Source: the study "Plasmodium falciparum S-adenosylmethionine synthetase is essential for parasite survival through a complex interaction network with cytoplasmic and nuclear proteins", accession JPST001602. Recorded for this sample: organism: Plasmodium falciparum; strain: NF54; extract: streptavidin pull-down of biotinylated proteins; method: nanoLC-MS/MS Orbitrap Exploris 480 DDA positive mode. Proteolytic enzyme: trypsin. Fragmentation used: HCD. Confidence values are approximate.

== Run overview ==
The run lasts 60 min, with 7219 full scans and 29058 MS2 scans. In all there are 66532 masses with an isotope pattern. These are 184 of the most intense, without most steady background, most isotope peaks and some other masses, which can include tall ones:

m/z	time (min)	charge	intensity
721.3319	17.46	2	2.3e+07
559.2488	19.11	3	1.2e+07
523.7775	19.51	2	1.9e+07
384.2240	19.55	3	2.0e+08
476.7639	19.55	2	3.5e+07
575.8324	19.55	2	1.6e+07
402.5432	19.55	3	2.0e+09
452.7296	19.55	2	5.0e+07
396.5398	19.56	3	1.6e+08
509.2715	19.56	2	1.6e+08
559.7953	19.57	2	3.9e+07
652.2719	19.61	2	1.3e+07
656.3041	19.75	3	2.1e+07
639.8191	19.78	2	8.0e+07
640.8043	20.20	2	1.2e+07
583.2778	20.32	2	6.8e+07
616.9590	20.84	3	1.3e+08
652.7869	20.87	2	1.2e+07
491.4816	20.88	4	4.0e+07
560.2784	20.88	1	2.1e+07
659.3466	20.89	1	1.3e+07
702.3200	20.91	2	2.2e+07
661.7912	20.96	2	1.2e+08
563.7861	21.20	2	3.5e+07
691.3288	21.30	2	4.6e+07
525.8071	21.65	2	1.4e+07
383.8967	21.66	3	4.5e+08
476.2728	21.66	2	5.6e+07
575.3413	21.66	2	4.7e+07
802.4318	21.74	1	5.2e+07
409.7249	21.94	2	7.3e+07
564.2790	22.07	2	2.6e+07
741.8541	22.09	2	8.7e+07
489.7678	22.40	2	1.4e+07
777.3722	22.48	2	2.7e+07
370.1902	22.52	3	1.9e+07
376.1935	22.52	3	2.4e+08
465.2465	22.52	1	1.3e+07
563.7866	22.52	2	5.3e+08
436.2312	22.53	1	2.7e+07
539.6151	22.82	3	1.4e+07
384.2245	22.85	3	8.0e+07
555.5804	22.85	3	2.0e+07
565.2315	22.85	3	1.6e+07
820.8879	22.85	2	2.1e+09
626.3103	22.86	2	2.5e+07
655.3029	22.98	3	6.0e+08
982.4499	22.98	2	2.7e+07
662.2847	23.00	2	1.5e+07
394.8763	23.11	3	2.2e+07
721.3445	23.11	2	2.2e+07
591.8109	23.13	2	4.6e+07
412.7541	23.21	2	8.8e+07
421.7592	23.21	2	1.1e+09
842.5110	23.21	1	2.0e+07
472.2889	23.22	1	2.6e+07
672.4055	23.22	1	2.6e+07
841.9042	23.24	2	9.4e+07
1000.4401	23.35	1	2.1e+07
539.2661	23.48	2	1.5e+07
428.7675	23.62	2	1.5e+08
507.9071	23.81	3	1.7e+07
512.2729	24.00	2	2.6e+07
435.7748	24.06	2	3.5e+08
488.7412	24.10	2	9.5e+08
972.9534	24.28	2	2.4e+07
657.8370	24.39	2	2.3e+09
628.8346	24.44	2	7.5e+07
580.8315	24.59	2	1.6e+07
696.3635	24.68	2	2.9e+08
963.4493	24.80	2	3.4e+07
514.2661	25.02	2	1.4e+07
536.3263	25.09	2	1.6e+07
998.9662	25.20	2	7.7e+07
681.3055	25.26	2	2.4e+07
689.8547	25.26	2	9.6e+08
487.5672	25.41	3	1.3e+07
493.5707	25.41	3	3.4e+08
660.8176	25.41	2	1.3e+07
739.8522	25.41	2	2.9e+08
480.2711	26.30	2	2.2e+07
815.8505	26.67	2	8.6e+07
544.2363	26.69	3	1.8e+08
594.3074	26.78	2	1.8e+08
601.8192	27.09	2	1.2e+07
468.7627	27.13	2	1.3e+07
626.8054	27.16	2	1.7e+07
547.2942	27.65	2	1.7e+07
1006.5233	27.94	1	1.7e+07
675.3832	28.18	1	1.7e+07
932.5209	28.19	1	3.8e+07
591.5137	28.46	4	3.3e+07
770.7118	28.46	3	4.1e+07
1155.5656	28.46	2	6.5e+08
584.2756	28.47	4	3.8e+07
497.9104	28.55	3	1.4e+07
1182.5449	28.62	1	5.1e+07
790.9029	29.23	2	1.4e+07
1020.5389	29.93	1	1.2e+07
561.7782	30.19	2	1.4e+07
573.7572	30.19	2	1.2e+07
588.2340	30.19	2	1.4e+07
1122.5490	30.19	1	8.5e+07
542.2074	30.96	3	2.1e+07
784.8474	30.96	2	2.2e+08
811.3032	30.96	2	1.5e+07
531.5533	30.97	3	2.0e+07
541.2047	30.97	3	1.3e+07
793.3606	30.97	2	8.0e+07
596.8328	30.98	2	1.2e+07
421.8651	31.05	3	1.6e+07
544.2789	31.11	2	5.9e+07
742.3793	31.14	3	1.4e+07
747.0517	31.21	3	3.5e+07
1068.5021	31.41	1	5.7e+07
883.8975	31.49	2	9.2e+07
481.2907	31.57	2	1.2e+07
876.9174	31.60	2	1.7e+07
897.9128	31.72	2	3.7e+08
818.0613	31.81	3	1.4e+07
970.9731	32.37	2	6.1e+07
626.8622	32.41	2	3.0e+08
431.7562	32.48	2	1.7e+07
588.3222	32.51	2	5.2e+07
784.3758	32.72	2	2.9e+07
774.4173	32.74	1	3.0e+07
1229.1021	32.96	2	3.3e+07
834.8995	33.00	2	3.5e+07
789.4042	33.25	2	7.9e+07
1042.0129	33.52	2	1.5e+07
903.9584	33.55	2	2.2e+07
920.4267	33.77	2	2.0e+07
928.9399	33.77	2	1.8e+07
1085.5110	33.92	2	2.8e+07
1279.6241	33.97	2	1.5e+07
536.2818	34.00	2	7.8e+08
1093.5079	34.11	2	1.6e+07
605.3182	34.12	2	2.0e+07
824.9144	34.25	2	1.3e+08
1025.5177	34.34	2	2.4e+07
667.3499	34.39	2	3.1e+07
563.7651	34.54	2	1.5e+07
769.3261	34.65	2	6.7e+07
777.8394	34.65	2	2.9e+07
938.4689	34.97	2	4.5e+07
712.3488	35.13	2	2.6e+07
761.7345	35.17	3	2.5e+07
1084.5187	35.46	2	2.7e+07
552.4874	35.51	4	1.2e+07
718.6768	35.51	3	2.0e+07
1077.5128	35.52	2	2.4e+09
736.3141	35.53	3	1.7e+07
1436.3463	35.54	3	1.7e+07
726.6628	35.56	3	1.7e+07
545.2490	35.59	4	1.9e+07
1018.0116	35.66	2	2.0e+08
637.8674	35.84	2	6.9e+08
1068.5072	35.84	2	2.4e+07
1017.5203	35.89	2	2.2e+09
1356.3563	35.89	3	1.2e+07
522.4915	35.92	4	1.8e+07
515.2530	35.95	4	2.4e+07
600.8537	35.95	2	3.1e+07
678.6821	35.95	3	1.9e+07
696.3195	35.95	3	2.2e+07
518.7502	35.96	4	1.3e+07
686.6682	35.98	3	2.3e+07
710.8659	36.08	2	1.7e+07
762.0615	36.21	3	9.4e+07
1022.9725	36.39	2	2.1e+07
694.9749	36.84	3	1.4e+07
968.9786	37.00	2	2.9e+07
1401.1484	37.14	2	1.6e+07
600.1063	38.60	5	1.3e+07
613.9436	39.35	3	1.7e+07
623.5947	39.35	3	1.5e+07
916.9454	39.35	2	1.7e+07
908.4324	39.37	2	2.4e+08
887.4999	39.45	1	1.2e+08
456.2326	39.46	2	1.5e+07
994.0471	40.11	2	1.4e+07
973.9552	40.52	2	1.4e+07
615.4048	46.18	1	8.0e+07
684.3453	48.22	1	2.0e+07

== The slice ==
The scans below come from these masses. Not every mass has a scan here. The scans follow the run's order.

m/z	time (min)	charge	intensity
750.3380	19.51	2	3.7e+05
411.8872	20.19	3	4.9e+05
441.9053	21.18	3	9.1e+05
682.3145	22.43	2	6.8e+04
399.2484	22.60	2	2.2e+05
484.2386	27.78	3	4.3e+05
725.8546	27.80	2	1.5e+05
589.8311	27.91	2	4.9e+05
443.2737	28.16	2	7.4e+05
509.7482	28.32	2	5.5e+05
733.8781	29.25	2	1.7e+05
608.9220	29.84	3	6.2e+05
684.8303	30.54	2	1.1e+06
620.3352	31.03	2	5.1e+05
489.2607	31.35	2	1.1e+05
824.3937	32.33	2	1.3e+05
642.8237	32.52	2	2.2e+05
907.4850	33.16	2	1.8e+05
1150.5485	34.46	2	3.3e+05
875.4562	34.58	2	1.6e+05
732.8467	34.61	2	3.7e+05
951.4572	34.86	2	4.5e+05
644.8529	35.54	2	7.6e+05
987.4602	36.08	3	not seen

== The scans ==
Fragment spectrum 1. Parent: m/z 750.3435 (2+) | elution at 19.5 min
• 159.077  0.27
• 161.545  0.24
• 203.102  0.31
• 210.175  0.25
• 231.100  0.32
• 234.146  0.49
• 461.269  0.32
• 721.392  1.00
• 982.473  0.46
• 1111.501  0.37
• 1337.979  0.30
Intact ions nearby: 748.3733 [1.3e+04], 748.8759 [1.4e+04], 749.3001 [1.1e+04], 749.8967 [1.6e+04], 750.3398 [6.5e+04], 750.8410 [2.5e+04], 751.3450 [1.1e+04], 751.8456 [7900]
Hits: {"SATEETC[+57.0215]PYNISK": 0.99}
Labelled peaks: 159.077 [b2]; 203.102 [int. TE-CO]; 231.100 [int. TE]; 234.146 [y2]; 721.392 [y6]; 982.473 [y8]

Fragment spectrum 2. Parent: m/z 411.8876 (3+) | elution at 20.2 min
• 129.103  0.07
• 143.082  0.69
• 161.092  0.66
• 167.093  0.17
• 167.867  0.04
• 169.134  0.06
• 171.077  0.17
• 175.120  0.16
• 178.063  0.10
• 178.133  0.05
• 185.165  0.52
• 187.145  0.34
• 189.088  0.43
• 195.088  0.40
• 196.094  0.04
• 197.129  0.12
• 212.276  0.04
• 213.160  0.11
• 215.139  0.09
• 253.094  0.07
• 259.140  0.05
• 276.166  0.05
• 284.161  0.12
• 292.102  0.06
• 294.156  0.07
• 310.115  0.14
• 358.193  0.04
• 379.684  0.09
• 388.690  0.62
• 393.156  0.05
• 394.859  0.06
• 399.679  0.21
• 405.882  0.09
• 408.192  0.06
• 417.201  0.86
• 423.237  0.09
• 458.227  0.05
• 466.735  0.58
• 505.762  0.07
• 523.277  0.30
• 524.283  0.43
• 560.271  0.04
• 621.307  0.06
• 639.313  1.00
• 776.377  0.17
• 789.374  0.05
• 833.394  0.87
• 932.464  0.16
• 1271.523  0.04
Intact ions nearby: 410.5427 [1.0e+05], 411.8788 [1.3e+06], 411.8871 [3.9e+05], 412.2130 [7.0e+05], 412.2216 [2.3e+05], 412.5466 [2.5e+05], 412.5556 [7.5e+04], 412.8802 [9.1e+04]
Hits: {"TSLN[+0.9840]TKTPSQR": 0.25}
Labelled peaks: 161.092 [a2]; 171.077 [b2-H2O]; 175.120 [y1]; 189.088 [b2]; 284.161 [b3-H2O]; 405.882 [precursor-H2O+++]; 417.201 [b4]; 458.227 [y8-NH3++]; 466.735 [y8++]; 523.277 [y9++]; 932.464 [y8]

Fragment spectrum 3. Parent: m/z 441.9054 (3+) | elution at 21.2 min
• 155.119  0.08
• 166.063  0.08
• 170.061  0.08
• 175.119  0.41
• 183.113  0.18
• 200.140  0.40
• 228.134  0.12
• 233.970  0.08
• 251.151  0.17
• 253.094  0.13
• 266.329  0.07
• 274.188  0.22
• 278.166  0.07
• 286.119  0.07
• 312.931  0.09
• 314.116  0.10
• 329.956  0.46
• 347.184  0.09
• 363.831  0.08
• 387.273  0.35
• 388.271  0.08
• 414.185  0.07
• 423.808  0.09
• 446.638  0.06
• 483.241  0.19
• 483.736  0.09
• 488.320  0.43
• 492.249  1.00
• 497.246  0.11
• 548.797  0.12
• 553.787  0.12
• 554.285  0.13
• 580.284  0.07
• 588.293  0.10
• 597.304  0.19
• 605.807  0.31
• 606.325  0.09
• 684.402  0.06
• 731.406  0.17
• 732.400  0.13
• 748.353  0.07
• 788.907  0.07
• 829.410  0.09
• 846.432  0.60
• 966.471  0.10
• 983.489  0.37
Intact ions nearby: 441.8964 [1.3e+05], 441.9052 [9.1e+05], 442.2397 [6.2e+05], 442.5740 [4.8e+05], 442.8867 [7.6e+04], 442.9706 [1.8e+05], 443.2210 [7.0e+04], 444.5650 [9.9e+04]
Hits: {"INIHDNETIVR": 0.99}
Labelled peaks: 175.119 [y1]; 200.140 [a2]; 228.134 [b2]; 251.151 [int. IH]; 253.094 [int. HD]; 274.188 [y2]; 387.273 [y3]; 483.241 [y8-H2O++]; 483.736 [y8-NH3++]; 488.320 [y4]; 492.249 [y8++]; 548.797 [y9++]; 597.304 [y10-NH3++]; 605.807 [y10++]; 731.406 [y6]; 829.410 [y7-NH3]; 846.432 [y7]; 966.471 [y8-NH3]; 983.489 [y8]

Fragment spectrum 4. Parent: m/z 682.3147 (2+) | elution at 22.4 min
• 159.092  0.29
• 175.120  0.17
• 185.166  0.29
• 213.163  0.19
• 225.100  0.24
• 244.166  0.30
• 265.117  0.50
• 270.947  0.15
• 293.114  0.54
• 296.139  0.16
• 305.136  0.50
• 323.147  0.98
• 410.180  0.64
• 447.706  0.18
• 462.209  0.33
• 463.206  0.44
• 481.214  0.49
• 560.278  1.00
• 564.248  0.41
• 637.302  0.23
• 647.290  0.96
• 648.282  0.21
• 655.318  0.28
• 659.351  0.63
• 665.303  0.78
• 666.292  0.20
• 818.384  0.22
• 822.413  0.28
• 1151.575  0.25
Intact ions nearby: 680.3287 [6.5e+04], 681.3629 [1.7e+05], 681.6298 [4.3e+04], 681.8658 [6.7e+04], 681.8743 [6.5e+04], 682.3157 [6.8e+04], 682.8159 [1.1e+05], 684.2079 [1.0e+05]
Hits: not identified

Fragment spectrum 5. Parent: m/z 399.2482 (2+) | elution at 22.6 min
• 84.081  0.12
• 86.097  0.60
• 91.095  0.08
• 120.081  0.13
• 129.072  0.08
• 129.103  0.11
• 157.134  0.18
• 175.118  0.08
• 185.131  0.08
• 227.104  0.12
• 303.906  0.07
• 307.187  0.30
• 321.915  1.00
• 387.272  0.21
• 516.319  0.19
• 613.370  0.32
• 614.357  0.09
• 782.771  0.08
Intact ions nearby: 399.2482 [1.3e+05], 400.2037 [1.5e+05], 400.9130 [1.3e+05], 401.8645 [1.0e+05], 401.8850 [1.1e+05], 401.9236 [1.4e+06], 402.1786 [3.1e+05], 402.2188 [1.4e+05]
Hits: {"IAPEVLR": 0.80}
Labelled peaks: 86.097 [imm(L/I)]; 157.134 [a2]; 175.118 [y1]; 185.131 [b2]; 227.104 [int. PE]; 307.187 [y5++]; 387.272 [y3]; 516.319 [y4]; 613.370 [y5]

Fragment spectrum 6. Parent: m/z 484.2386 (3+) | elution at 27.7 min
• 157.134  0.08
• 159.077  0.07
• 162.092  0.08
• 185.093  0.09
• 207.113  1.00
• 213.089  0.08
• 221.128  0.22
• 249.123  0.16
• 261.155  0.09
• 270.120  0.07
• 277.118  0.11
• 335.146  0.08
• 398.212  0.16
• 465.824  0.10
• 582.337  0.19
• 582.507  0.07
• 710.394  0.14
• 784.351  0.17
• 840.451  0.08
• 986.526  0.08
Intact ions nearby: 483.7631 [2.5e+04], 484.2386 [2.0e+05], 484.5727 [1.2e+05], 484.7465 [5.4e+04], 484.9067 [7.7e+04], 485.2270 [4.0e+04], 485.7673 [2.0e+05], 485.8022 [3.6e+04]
Hits: {"SFETFEQALHNK": 0.90}
Labelled peaks: 207.113 [a2]; 221.128 [int. TF-CO]; 249.123 [int. TF]; 261.155 [y2]; 277.118 [int. FE]; 398.212 [y3]; 582.337 [y5]; 710.394 [y6]

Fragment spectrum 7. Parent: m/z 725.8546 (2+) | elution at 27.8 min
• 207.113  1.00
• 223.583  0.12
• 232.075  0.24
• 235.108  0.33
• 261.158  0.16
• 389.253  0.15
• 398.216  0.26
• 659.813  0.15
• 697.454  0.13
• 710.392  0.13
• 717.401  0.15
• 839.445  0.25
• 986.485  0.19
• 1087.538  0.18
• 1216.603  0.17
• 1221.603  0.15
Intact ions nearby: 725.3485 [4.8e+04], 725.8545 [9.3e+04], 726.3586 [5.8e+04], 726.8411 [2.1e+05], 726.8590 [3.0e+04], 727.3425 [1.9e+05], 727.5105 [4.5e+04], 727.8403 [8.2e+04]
The same neutral mass as scan 6, in a different charge state and at about the same time. Shared peaks include scan 6's y2, y3 and y6.
Hits: {"SFETFEQALHNK": 0.99}
Labelled peaks: 207.113 [a2]; 235.108 [b2]; 261.158 [y2]; 398.216 [y3]; 710.392 [y6]; 839.445 [y7]; 1087.538 [y9]; 1216.603 [y10]

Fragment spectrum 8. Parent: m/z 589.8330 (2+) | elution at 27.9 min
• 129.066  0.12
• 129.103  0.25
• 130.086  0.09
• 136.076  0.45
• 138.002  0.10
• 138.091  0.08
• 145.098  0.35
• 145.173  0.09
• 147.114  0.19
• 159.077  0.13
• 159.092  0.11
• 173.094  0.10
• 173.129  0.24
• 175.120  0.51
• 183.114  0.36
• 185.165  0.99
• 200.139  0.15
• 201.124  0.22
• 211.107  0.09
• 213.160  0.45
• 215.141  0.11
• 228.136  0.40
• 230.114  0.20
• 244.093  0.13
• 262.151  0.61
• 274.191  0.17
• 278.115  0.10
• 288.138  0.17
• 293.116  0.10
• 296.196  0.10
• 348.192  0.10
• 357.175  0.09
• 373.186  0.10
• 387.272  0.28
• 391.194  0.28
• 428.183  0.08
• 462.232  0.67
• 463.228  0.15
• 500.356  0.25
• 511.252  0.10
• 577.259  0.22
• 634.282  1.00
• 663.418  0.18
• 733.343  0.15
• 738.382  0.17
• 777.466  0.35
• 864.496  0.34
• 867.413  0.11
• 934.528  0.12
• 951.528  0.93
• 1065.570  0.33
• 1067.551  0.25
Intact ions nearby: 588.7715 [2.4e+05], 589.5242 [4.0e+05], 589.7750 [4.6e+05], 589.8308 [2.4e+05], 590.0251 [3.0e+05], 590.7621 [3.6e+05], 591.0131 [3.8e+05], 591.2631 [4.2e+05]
Hits: {"LNSSNYLLVR": 0.99}
Labelled peaks: 136.076 [imm(Y)]; 175.120 [y1]; 200.139 [a2]; 211.107 [b2-NH3]; 228.136 [b2]; 274.191 [y2]; 387.272 [y3]; 500.356 [y4]; 663.418 [y5]; 777.466 [y6]; 864.496 [y7]; 951.528 [y8]; 1065.570 [y9]

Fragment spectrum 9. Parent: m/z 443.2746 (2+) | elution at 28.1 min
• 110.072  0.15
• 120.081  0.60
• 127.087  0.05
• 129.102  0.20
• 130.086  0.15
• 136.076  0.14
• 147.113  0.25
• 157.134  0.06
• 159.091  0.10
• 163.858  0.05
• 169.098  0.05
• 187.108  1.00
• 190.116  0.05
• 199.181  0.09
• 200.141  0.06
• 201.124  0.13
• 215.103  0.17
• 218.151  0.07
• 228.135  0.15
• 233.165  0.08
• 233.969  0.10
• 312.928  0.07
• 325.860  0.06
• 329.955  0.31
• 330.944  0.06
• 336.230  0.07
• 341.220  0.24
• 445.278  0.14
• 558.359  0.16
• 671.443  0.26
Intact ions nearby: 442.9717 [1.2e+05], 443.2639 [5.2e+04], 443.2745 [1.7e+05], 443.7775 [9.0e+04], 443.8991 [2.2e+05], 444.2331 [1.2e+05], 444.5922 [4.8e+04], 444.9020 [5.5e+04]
Hits: {"DVIINIAK": 0.90}
Labelled peaks: 129.102 [y1-H2O]; 130.086 [y1-NH3]; 147.113 [y1]; 187.108 [a2]; 200.141 [y2-H2O]; 201.124 [y2-NH3]; 215.103 [b2]; 218.151 [y2]; 228.135 [int. IN]; 336.230 [y6++]; 341.220 [int. IIN]; 445.278 [y4]; 558.359 [y5]; 671.443 [y6]

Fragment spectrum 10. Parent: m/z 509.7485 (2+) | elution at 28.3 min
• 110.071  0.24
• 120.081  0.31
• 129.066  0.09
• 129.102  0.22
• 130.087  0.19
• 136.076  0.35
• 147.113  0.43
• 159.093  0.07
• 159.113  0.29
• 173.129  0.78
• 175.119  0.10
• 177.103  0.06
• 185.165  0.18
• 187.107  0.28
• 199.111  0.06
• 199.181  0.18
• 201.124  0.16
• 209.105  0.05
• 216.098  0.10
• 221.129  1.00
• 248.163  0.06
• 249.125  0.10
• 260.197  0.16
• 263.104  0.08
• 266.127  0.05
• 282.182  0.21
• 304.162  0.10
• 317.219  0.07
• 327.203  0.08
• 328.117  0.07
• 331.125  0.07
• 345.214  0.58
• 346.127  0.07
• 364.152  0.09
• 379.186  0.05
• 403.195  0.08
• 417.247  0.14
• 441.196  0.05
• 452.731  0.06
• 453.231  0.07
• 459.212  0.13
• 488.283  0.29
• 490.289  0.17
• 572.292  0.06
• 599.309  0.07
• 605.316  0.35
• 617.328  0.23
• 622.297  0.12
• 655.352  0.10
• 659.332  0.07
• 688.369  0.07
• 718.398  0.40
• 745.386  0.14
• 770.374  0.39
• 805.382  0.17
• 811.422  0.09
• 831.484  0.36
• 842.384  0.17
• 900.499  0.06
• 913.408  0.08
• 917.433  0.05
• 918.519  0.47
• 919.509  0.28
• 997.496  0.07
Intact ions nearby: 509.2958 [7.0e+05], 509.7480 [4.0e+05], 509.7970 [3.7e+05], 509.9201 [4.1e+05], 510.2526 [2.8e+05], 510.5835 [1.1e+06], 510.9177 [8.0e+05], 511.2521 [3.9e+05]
Hits: {"TFDFYPTK": 0.99}
Labelled peaks: 120.081 [imm(F)]; 129.102 [y1-H2O]; 130.087 [y1-NH3]; 136.076 [imm(Y)]; 147.113 [y1]; 221.129 [a2]; 248.163 [y2]; 249.125 [b2]; 327.203 [y3-H2O]; 345.214 [y3]; 364.152 [b3]; 655.352 [y5]; 770.374 [y6]; 917.433 [y7]

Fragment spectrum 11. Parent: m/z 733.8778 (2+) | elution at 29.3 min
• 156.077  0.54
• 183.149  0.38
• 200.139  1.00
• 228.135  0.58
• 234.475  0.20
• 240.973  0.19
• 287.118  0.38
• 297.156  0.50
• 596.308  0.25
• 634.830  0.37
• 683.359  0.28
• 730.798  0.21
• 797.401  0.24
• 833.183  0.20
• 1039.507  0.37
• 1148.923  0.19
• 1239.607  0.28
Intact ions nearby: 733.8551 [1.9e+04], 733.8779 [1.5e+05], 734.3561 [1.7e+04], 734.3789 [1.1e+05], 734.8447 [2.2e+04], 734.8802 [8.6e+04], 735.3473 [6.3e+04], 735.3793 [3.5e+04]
Hits: {"NLSLNQNSPVLMH": 0.99}
Labelled peaks: 156.077 [y1]; 200.139 [a2]; 228.135 [b2]; 287.118 [y2]; 297.156 [b3-H2O]; 683.359 [y6]; 797.401 [y7]; 1039.507 [y9]

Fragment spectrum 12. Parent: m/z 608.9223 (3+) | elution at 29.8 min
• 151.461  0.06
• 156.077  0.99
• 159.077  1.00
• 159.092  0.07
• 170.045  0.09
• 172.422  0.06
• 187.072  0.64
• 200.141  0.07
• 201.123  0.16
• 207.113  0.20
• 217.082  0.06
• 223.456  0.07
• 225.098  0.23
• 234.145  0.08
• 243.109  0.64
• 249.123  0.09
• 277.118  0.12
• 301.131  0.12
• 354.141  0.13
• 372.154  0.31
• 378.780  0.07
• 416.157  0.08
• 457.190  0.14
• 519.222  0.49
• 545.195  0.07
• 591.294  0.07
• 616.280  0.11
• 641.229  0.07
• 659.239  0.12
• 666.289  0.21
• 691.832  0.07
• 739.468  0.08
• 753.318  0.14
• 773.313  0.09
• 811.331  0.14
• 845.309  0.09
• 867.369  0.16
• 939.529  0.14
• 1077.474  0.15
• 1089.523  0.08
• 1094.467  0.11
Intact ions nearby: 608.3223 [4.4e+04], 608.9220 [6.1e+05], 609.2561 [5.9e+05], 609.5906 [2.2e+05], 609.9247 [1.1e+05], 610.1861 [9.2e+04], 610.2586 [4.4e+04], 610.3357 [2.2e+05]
Hits: {"GEEDYHNLNSFFESH": 0.99}
Labelled peaks: 156.077 [y1]; 159.077 [a2]; 187.072 [b2]; 217.082 [int. ES]; 225.098 [y2-H2O]; 243.109 [y2]; 249.123 [int. FE-CO]; 277.118 [int. FE]; 301.131 [int. YH]; 354.141 [y3-H2O]; 372.154 [y3]; 416.157 [int. DYH]; 519.222 [y4]; 616.280 [y10++]; 666.289 [y5]; 753.318 [y6]; 811.331 [y13-NH3++]; 845.309 [b7]; 867.369 [y7]; 1077.474 [y9-NH3]

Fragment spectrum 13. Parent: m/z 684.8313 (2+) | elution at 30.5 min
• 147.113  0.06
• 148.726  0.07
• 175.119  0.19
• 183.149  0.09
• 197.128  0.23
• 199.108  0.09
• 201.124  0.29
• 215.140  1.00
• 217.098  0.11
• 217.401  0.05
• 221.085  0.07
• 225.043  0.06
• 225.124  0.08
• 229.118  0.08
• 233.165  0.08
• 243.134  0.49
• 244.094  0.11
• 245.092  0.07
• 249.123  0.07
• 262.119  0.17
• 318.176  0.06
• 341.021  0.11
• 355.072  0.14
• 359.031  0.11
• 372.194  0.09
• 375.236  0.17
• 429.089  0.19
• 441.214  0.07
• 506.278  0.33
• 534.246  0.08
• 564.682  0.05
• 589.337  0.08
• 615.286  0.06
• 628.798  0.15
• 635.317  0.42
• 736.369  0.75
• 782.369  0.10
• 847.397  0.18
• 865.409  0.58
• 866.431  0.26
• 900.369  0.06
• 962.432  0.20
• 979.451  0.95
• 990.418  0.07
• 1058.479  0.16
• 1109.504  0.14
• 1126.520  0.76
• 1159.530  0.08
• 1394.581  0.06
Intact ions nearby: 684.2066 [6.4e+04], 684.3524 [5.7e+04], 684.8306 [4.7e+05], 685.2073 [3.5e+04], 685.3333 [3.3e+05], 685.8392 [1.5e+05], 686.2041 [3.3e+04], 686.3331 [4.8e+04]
Hits: {"ELFNETEMSLR": 0.99}
Labelled peaks: 175.119 [y1]; 201.124 [int. SL]; 215.140 [a2]; 225.124 [b2-H2O]; 243.134 [b2]; 244.094 [int. NE]; 262.119 [int. FN]; 372.194 [b3-H2O]; 375.236 [y3]; 506.278 [y4]; 635.317 [y5]; 736.369 [y6]; 847.397 [y7-H2O]; 865.409 [y7]; 962.432 [y8-NH3]; 979.451 [y8]; 1109.504 [y9-NH3]; 1126.520 [y9]

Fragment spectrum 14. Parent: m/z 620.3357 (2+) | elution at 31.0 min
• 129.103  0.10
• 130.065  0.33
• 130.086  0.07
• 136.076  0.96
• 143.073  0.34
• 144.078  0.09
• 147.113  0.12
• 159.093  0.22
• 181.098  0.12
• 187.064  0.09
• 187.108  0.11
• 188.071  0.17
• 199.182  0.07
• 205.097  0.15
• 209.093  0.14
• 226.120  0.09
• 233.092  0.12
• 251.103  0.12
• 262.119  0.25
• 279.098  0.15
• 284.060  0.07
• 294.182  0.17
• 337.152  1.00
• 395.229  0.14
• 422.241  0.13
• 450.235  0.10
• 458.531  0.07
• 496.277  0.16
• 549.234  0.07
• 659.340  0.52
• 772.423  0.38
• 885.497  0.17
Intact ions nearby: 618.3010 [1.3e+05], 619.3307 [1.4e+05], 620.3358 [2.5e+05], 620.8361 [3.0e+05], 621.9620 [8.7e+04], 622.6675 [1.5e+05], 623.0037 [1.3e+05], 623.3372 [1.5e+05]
Hits: {"EPQLIYTTFK": 0.99}
Labelled peaks: 129.103 [y1-H2O]; 130.086 [y1-NH3]; 136.076 [imm(Y)]; 147.113 [y1]; 209.093 [b2-H2O]; 226.120 [int. PQ]; 294.182 [y2]; 337.152 [b3-H2O]; 395.229 [y3]; 450.235 [b4-H2O]; 496.277 [y4]; 659.340 [y5]; 772.423 [y6]

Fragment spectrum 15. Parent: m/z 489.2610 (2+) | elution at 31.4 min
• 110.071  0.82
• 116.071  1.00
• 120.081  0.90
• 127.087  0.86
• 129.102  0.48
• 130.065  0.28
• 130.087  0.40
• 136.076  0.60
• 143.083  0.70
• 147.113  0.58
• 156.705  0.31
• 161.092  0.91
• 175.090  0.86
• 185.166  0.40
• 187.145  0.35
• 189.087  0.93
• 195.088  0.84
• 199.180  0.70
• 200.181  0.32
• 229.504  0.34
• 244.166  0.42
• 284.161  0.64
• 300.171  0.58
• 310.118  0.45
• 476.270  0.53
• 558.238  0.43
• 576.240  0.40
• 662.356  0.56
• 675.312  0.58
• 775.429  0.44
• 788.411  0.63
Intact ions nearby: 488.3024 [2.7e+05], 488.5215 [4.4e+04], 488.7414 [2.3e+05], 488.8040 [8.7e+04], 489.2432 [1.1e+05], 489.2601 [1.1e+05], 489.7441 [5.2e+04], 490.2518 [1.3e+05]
Hits: no peptide assigned

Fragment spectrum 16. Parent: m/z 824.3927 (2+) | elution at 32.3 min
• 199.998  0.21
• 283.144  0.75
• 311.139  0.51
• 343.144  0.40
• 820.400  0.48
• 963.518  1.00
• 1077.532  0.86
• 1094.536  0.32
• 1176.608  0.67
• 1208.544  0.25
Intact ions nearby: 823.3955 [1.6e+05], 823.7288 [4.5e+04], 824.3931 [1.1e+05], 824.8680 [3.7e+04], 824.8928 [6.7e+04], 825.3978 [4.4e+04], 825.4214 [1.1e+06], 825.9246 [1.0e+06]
Hits: {"YFENMPSNLEIYK": 0.85}
Labelled peaks: 283.144 [a2]; 311.139 [b2]; 343.144 [int. NMP]; 963.518 [y8]; 1077.532 [y9-NH3]; 1094.536 [y9]

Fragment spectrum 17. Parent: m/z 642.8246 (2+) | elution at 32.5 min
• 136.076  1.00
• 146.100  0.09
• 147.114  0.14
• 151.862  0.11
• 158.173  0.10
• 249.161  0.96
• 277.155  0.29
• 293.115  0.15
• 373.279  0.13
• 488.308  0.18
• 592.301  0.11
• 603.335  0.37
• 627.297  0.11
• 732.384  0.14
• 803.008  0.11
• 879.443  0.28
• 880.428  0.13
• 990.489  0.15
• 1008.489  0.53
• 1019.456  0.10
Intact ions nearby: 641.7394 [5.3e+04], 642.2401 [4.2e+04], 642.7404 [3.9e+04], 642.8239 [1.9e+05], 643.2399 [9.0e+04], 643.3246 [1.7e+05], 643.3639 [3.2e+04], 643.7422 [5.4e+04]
Hits: {"LYEFEN[+0.9840]DLLK": 0.99}
Labelled peaks: 136.076 [imm(Y)]; 147.114 [y1]; 249.161 [a2]; 277.155 [b2]; 293.115 [int. YE]; 373.279 [y3]; 488.308 [y4]; 603.335 [y5]; 732.384 [y6]; 879.443 [y7]; 990.489 [y8-H2O]; 1008.489 [y8]

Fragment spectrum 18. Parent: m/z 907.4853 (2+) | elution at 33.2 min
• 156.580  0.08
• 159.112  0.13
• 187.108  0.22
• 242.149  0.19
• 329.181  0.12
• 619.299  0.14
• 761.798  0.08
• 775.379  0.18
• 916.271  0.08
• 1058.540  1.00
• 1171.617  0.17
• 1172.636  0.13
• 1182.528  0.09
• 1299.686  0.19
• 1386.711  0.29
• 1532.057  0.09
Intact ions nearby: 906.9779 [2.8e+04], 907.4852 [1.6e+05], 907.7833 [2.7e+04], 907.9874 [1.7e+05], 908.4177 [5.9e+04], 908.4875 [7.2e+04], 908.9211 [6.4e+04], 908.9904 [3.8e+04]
Hits: {"SVLQSGALPSVGVDELDK": 0.90}
Labelled peaks: 159.112 [a2]; 187.108 [b2]; 242.149 [int. LQ]; 329.181 [int. LQS]; 619.299 [y5]; 775.379 [y7]; 1058.540 [y10]; 1171.617 [y11]; 1299.686 [y13]; 1386.711 [y14]

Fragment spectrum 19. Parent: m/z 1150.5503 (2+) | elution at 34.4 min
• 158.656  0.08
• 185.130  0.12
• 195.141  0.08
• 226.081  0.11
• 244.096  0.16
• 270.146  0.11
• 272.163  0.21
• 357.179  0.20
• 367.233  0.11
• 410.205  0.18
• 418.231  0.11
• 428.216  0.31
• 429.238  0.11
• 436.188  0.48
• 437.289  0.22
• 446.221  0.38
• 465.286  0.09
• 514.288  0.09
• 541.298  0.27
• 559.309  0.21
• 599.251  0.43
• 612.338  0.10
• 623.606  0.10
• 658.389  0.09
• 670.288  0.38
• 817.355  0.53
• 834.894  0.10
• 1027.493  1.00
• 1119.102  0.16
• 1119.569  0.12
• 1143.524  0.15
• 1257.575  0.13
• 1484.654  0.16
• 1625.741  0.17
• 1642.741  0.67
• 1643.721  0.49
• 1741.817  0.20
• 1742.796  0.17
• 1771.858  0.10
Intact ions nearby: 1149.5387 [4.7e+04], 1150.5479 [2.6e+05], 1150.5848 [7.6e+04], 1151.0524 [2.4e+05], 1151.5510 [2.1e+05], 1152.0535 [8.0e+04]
Hits: {"SSSLALVGTNNNDPIFAYC[+57.0215]EK": 0.90}
Labelled peaks: 185.130 [int. LA]; 244.096 [b3-H2O]; 272.163 [int. SLA]; 357.179 [b4-H2O]; 418.231 [a5]; 428.216 [b5-H2O]; 436.188 [y3]; 446.221 [b5]; 541.298 [b6-H2O]; 559.309 [b6]; 599.251 [y4]; 658.389 [b7]; 670.288 [y5]; 817.355 [y6]; 1027.493 [y8]; 1484.654 [y12]; 1642.741 [y14]

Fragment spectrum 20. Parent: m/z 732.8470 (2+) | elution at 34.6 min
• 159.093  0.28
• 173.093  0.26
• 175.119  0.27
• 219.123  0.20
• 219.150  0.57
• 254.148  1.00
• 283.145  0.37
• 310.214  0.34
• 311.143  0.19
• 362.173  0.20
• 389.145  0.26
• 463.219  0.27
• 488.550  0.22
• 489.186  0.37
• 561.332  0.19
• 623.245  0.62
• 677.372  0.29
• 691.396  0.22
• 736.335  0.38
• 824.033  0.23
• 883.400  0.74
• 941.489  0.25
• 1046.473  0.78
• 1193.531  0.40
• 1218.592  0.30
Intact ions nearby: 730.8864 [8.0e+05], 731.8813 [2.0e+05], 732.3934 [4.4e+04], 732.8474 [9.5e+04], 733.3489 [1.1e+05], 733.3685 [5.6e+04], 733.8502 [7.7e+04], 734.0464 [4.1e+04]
Hits: {"ATVFYFIC[+57.0215]DNSK": 0.99}
Labelled peaks: 173.093 [b2]; 254.148 [b3-H2O]; 463.219 [y4]; 623.245 [y5]; 736.335 [y6]; 883.400 [y7]; 1046.473 [y8]; 1193.531 [y9]

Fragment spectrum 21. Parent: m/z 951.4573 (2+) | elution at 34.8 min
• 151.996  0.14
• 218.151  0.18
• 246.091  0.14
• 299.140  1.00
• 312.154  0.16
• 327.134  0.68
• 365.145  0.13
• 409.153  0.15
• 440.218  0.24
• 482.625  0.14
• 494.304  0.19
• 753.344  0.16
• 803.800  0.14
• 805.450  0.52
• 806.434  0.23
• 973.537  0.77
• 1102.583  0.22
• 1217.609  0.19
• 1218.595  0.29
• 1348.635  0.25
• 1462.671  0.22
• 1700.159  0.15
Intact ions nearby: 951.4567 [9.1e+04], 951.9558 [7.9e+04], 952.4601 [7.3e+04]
Hits: {"YYLNMDEPAPVDYIAK": 0.99}
Labelled peaks: 218.151 [y2]; 246.091 [int. NM]; 299.140 [a2]; 312.154 [int. PVD]; 327.134 [b2]; 440.218 [b3]; 494.304 [y4]; 805.450 [y7]; 973.537 [y9]; 1102.583 [y10]; 1217.609 [y11]; 1348.635 [y12]; 1462.671 [y13]

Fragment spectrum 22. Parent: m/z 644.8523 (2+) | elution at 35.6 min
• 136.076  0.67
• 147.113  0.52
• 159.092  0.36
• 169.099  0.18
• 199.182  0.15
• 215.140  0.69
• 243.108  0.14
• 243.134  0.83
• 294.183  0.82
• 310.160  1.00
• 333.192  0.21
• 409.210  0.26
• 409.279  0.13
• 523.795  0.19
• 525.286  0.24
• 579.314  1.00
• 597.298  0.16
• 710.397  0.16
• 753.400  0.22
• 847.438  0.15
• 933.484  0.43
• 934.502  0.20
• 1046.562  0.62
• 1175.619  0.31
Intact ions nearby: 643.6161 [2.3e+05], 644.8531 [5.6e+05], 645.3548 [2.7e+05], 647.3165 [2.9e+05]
Hits: {"IELK[+226.0776]GIDFK": 0.90}
Labelled peaks: 147.113 [y1]; 215.140 [a2]; 243.134 [b2]; 294.183 [y2]; 409.210 [y3]; 523.795 [y7++]; 525.286 [int. LK[+226.0776]G]; 579.314 [y5]; 710.397 [b4]; 933.484 [y6]; 1046.562 [y7]; 1175.619 [y8]

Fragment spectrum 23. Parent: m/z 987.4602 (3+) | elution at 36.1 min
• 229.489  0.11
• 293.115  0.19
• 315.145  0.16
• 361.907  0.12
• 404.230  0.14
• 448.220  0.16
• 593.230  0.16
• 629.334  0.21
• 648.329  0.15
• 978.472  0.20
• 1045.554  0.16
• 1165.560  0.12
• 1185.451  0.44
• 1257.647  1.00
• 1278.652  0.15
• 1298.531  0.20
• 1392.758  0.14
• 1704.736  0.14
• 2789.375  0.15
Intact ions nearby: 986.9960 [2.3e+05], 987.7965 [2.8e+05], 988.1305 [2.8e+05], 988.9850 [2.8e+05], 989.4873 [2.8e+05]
Hits: {"SEEHSDEIEEIYELPDGNLITVGSER": 0.60}
Labelled peaks: 293.115 [int. YE]; 448.220 [y4]; 593.230 [b10++]; 629.334 [y12++]; 648.329 [y6]; 1045.554 [y10]; 1185.451 [b10]; 1257.647 [y12]; 1298.531 [b11]

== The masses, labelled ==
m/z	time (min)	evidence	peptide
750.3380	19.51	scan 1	SATEETC[+57.0215]PYNISK
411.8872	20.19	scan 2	TSLN[+0.9840]TKTPSQR (only a guess)
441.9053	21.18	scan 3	INIHDNETIVR
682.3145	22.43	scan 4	unassigned
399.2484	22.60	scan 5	IAPEVLR (uncertain)
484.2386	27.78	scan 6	SFETFEQALHNK
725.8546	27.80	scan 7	SFETFEQALHNK
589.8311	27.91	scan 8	LNSSNYLLVR
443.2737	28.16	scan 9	DVIINIAK
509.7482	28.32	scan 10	TFDFYPTK
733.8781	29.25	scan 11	NLSLNQNSPVLMH
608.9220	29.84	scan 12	GEEDYHNLNSFFESH
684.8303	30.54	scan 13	ELFNETEMSLR
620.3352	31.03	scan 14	EPQLIYTTFK
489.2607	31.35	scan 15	unassigned
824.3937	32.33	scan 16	YFENMPSNLEIYK
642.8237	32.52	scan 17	LYEFEN[+0.9840]DLLK
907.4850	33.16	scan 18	SVLQSGALPSVGVDELDK
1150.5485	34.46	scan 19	SSSLALVGTNNNDPIFAYC[+57.0215]EK
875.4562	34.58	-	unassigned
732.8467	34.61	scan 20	ATVFYFIC[+57.0215]DNSK
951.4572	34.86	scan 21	YYLNMDEPAPVDYIAK
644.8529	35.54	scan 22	IELK[+226.0776]GIDFK
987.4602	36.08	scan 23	SEEHSDEIEEIYELPDGNLITVGSER (uncertain)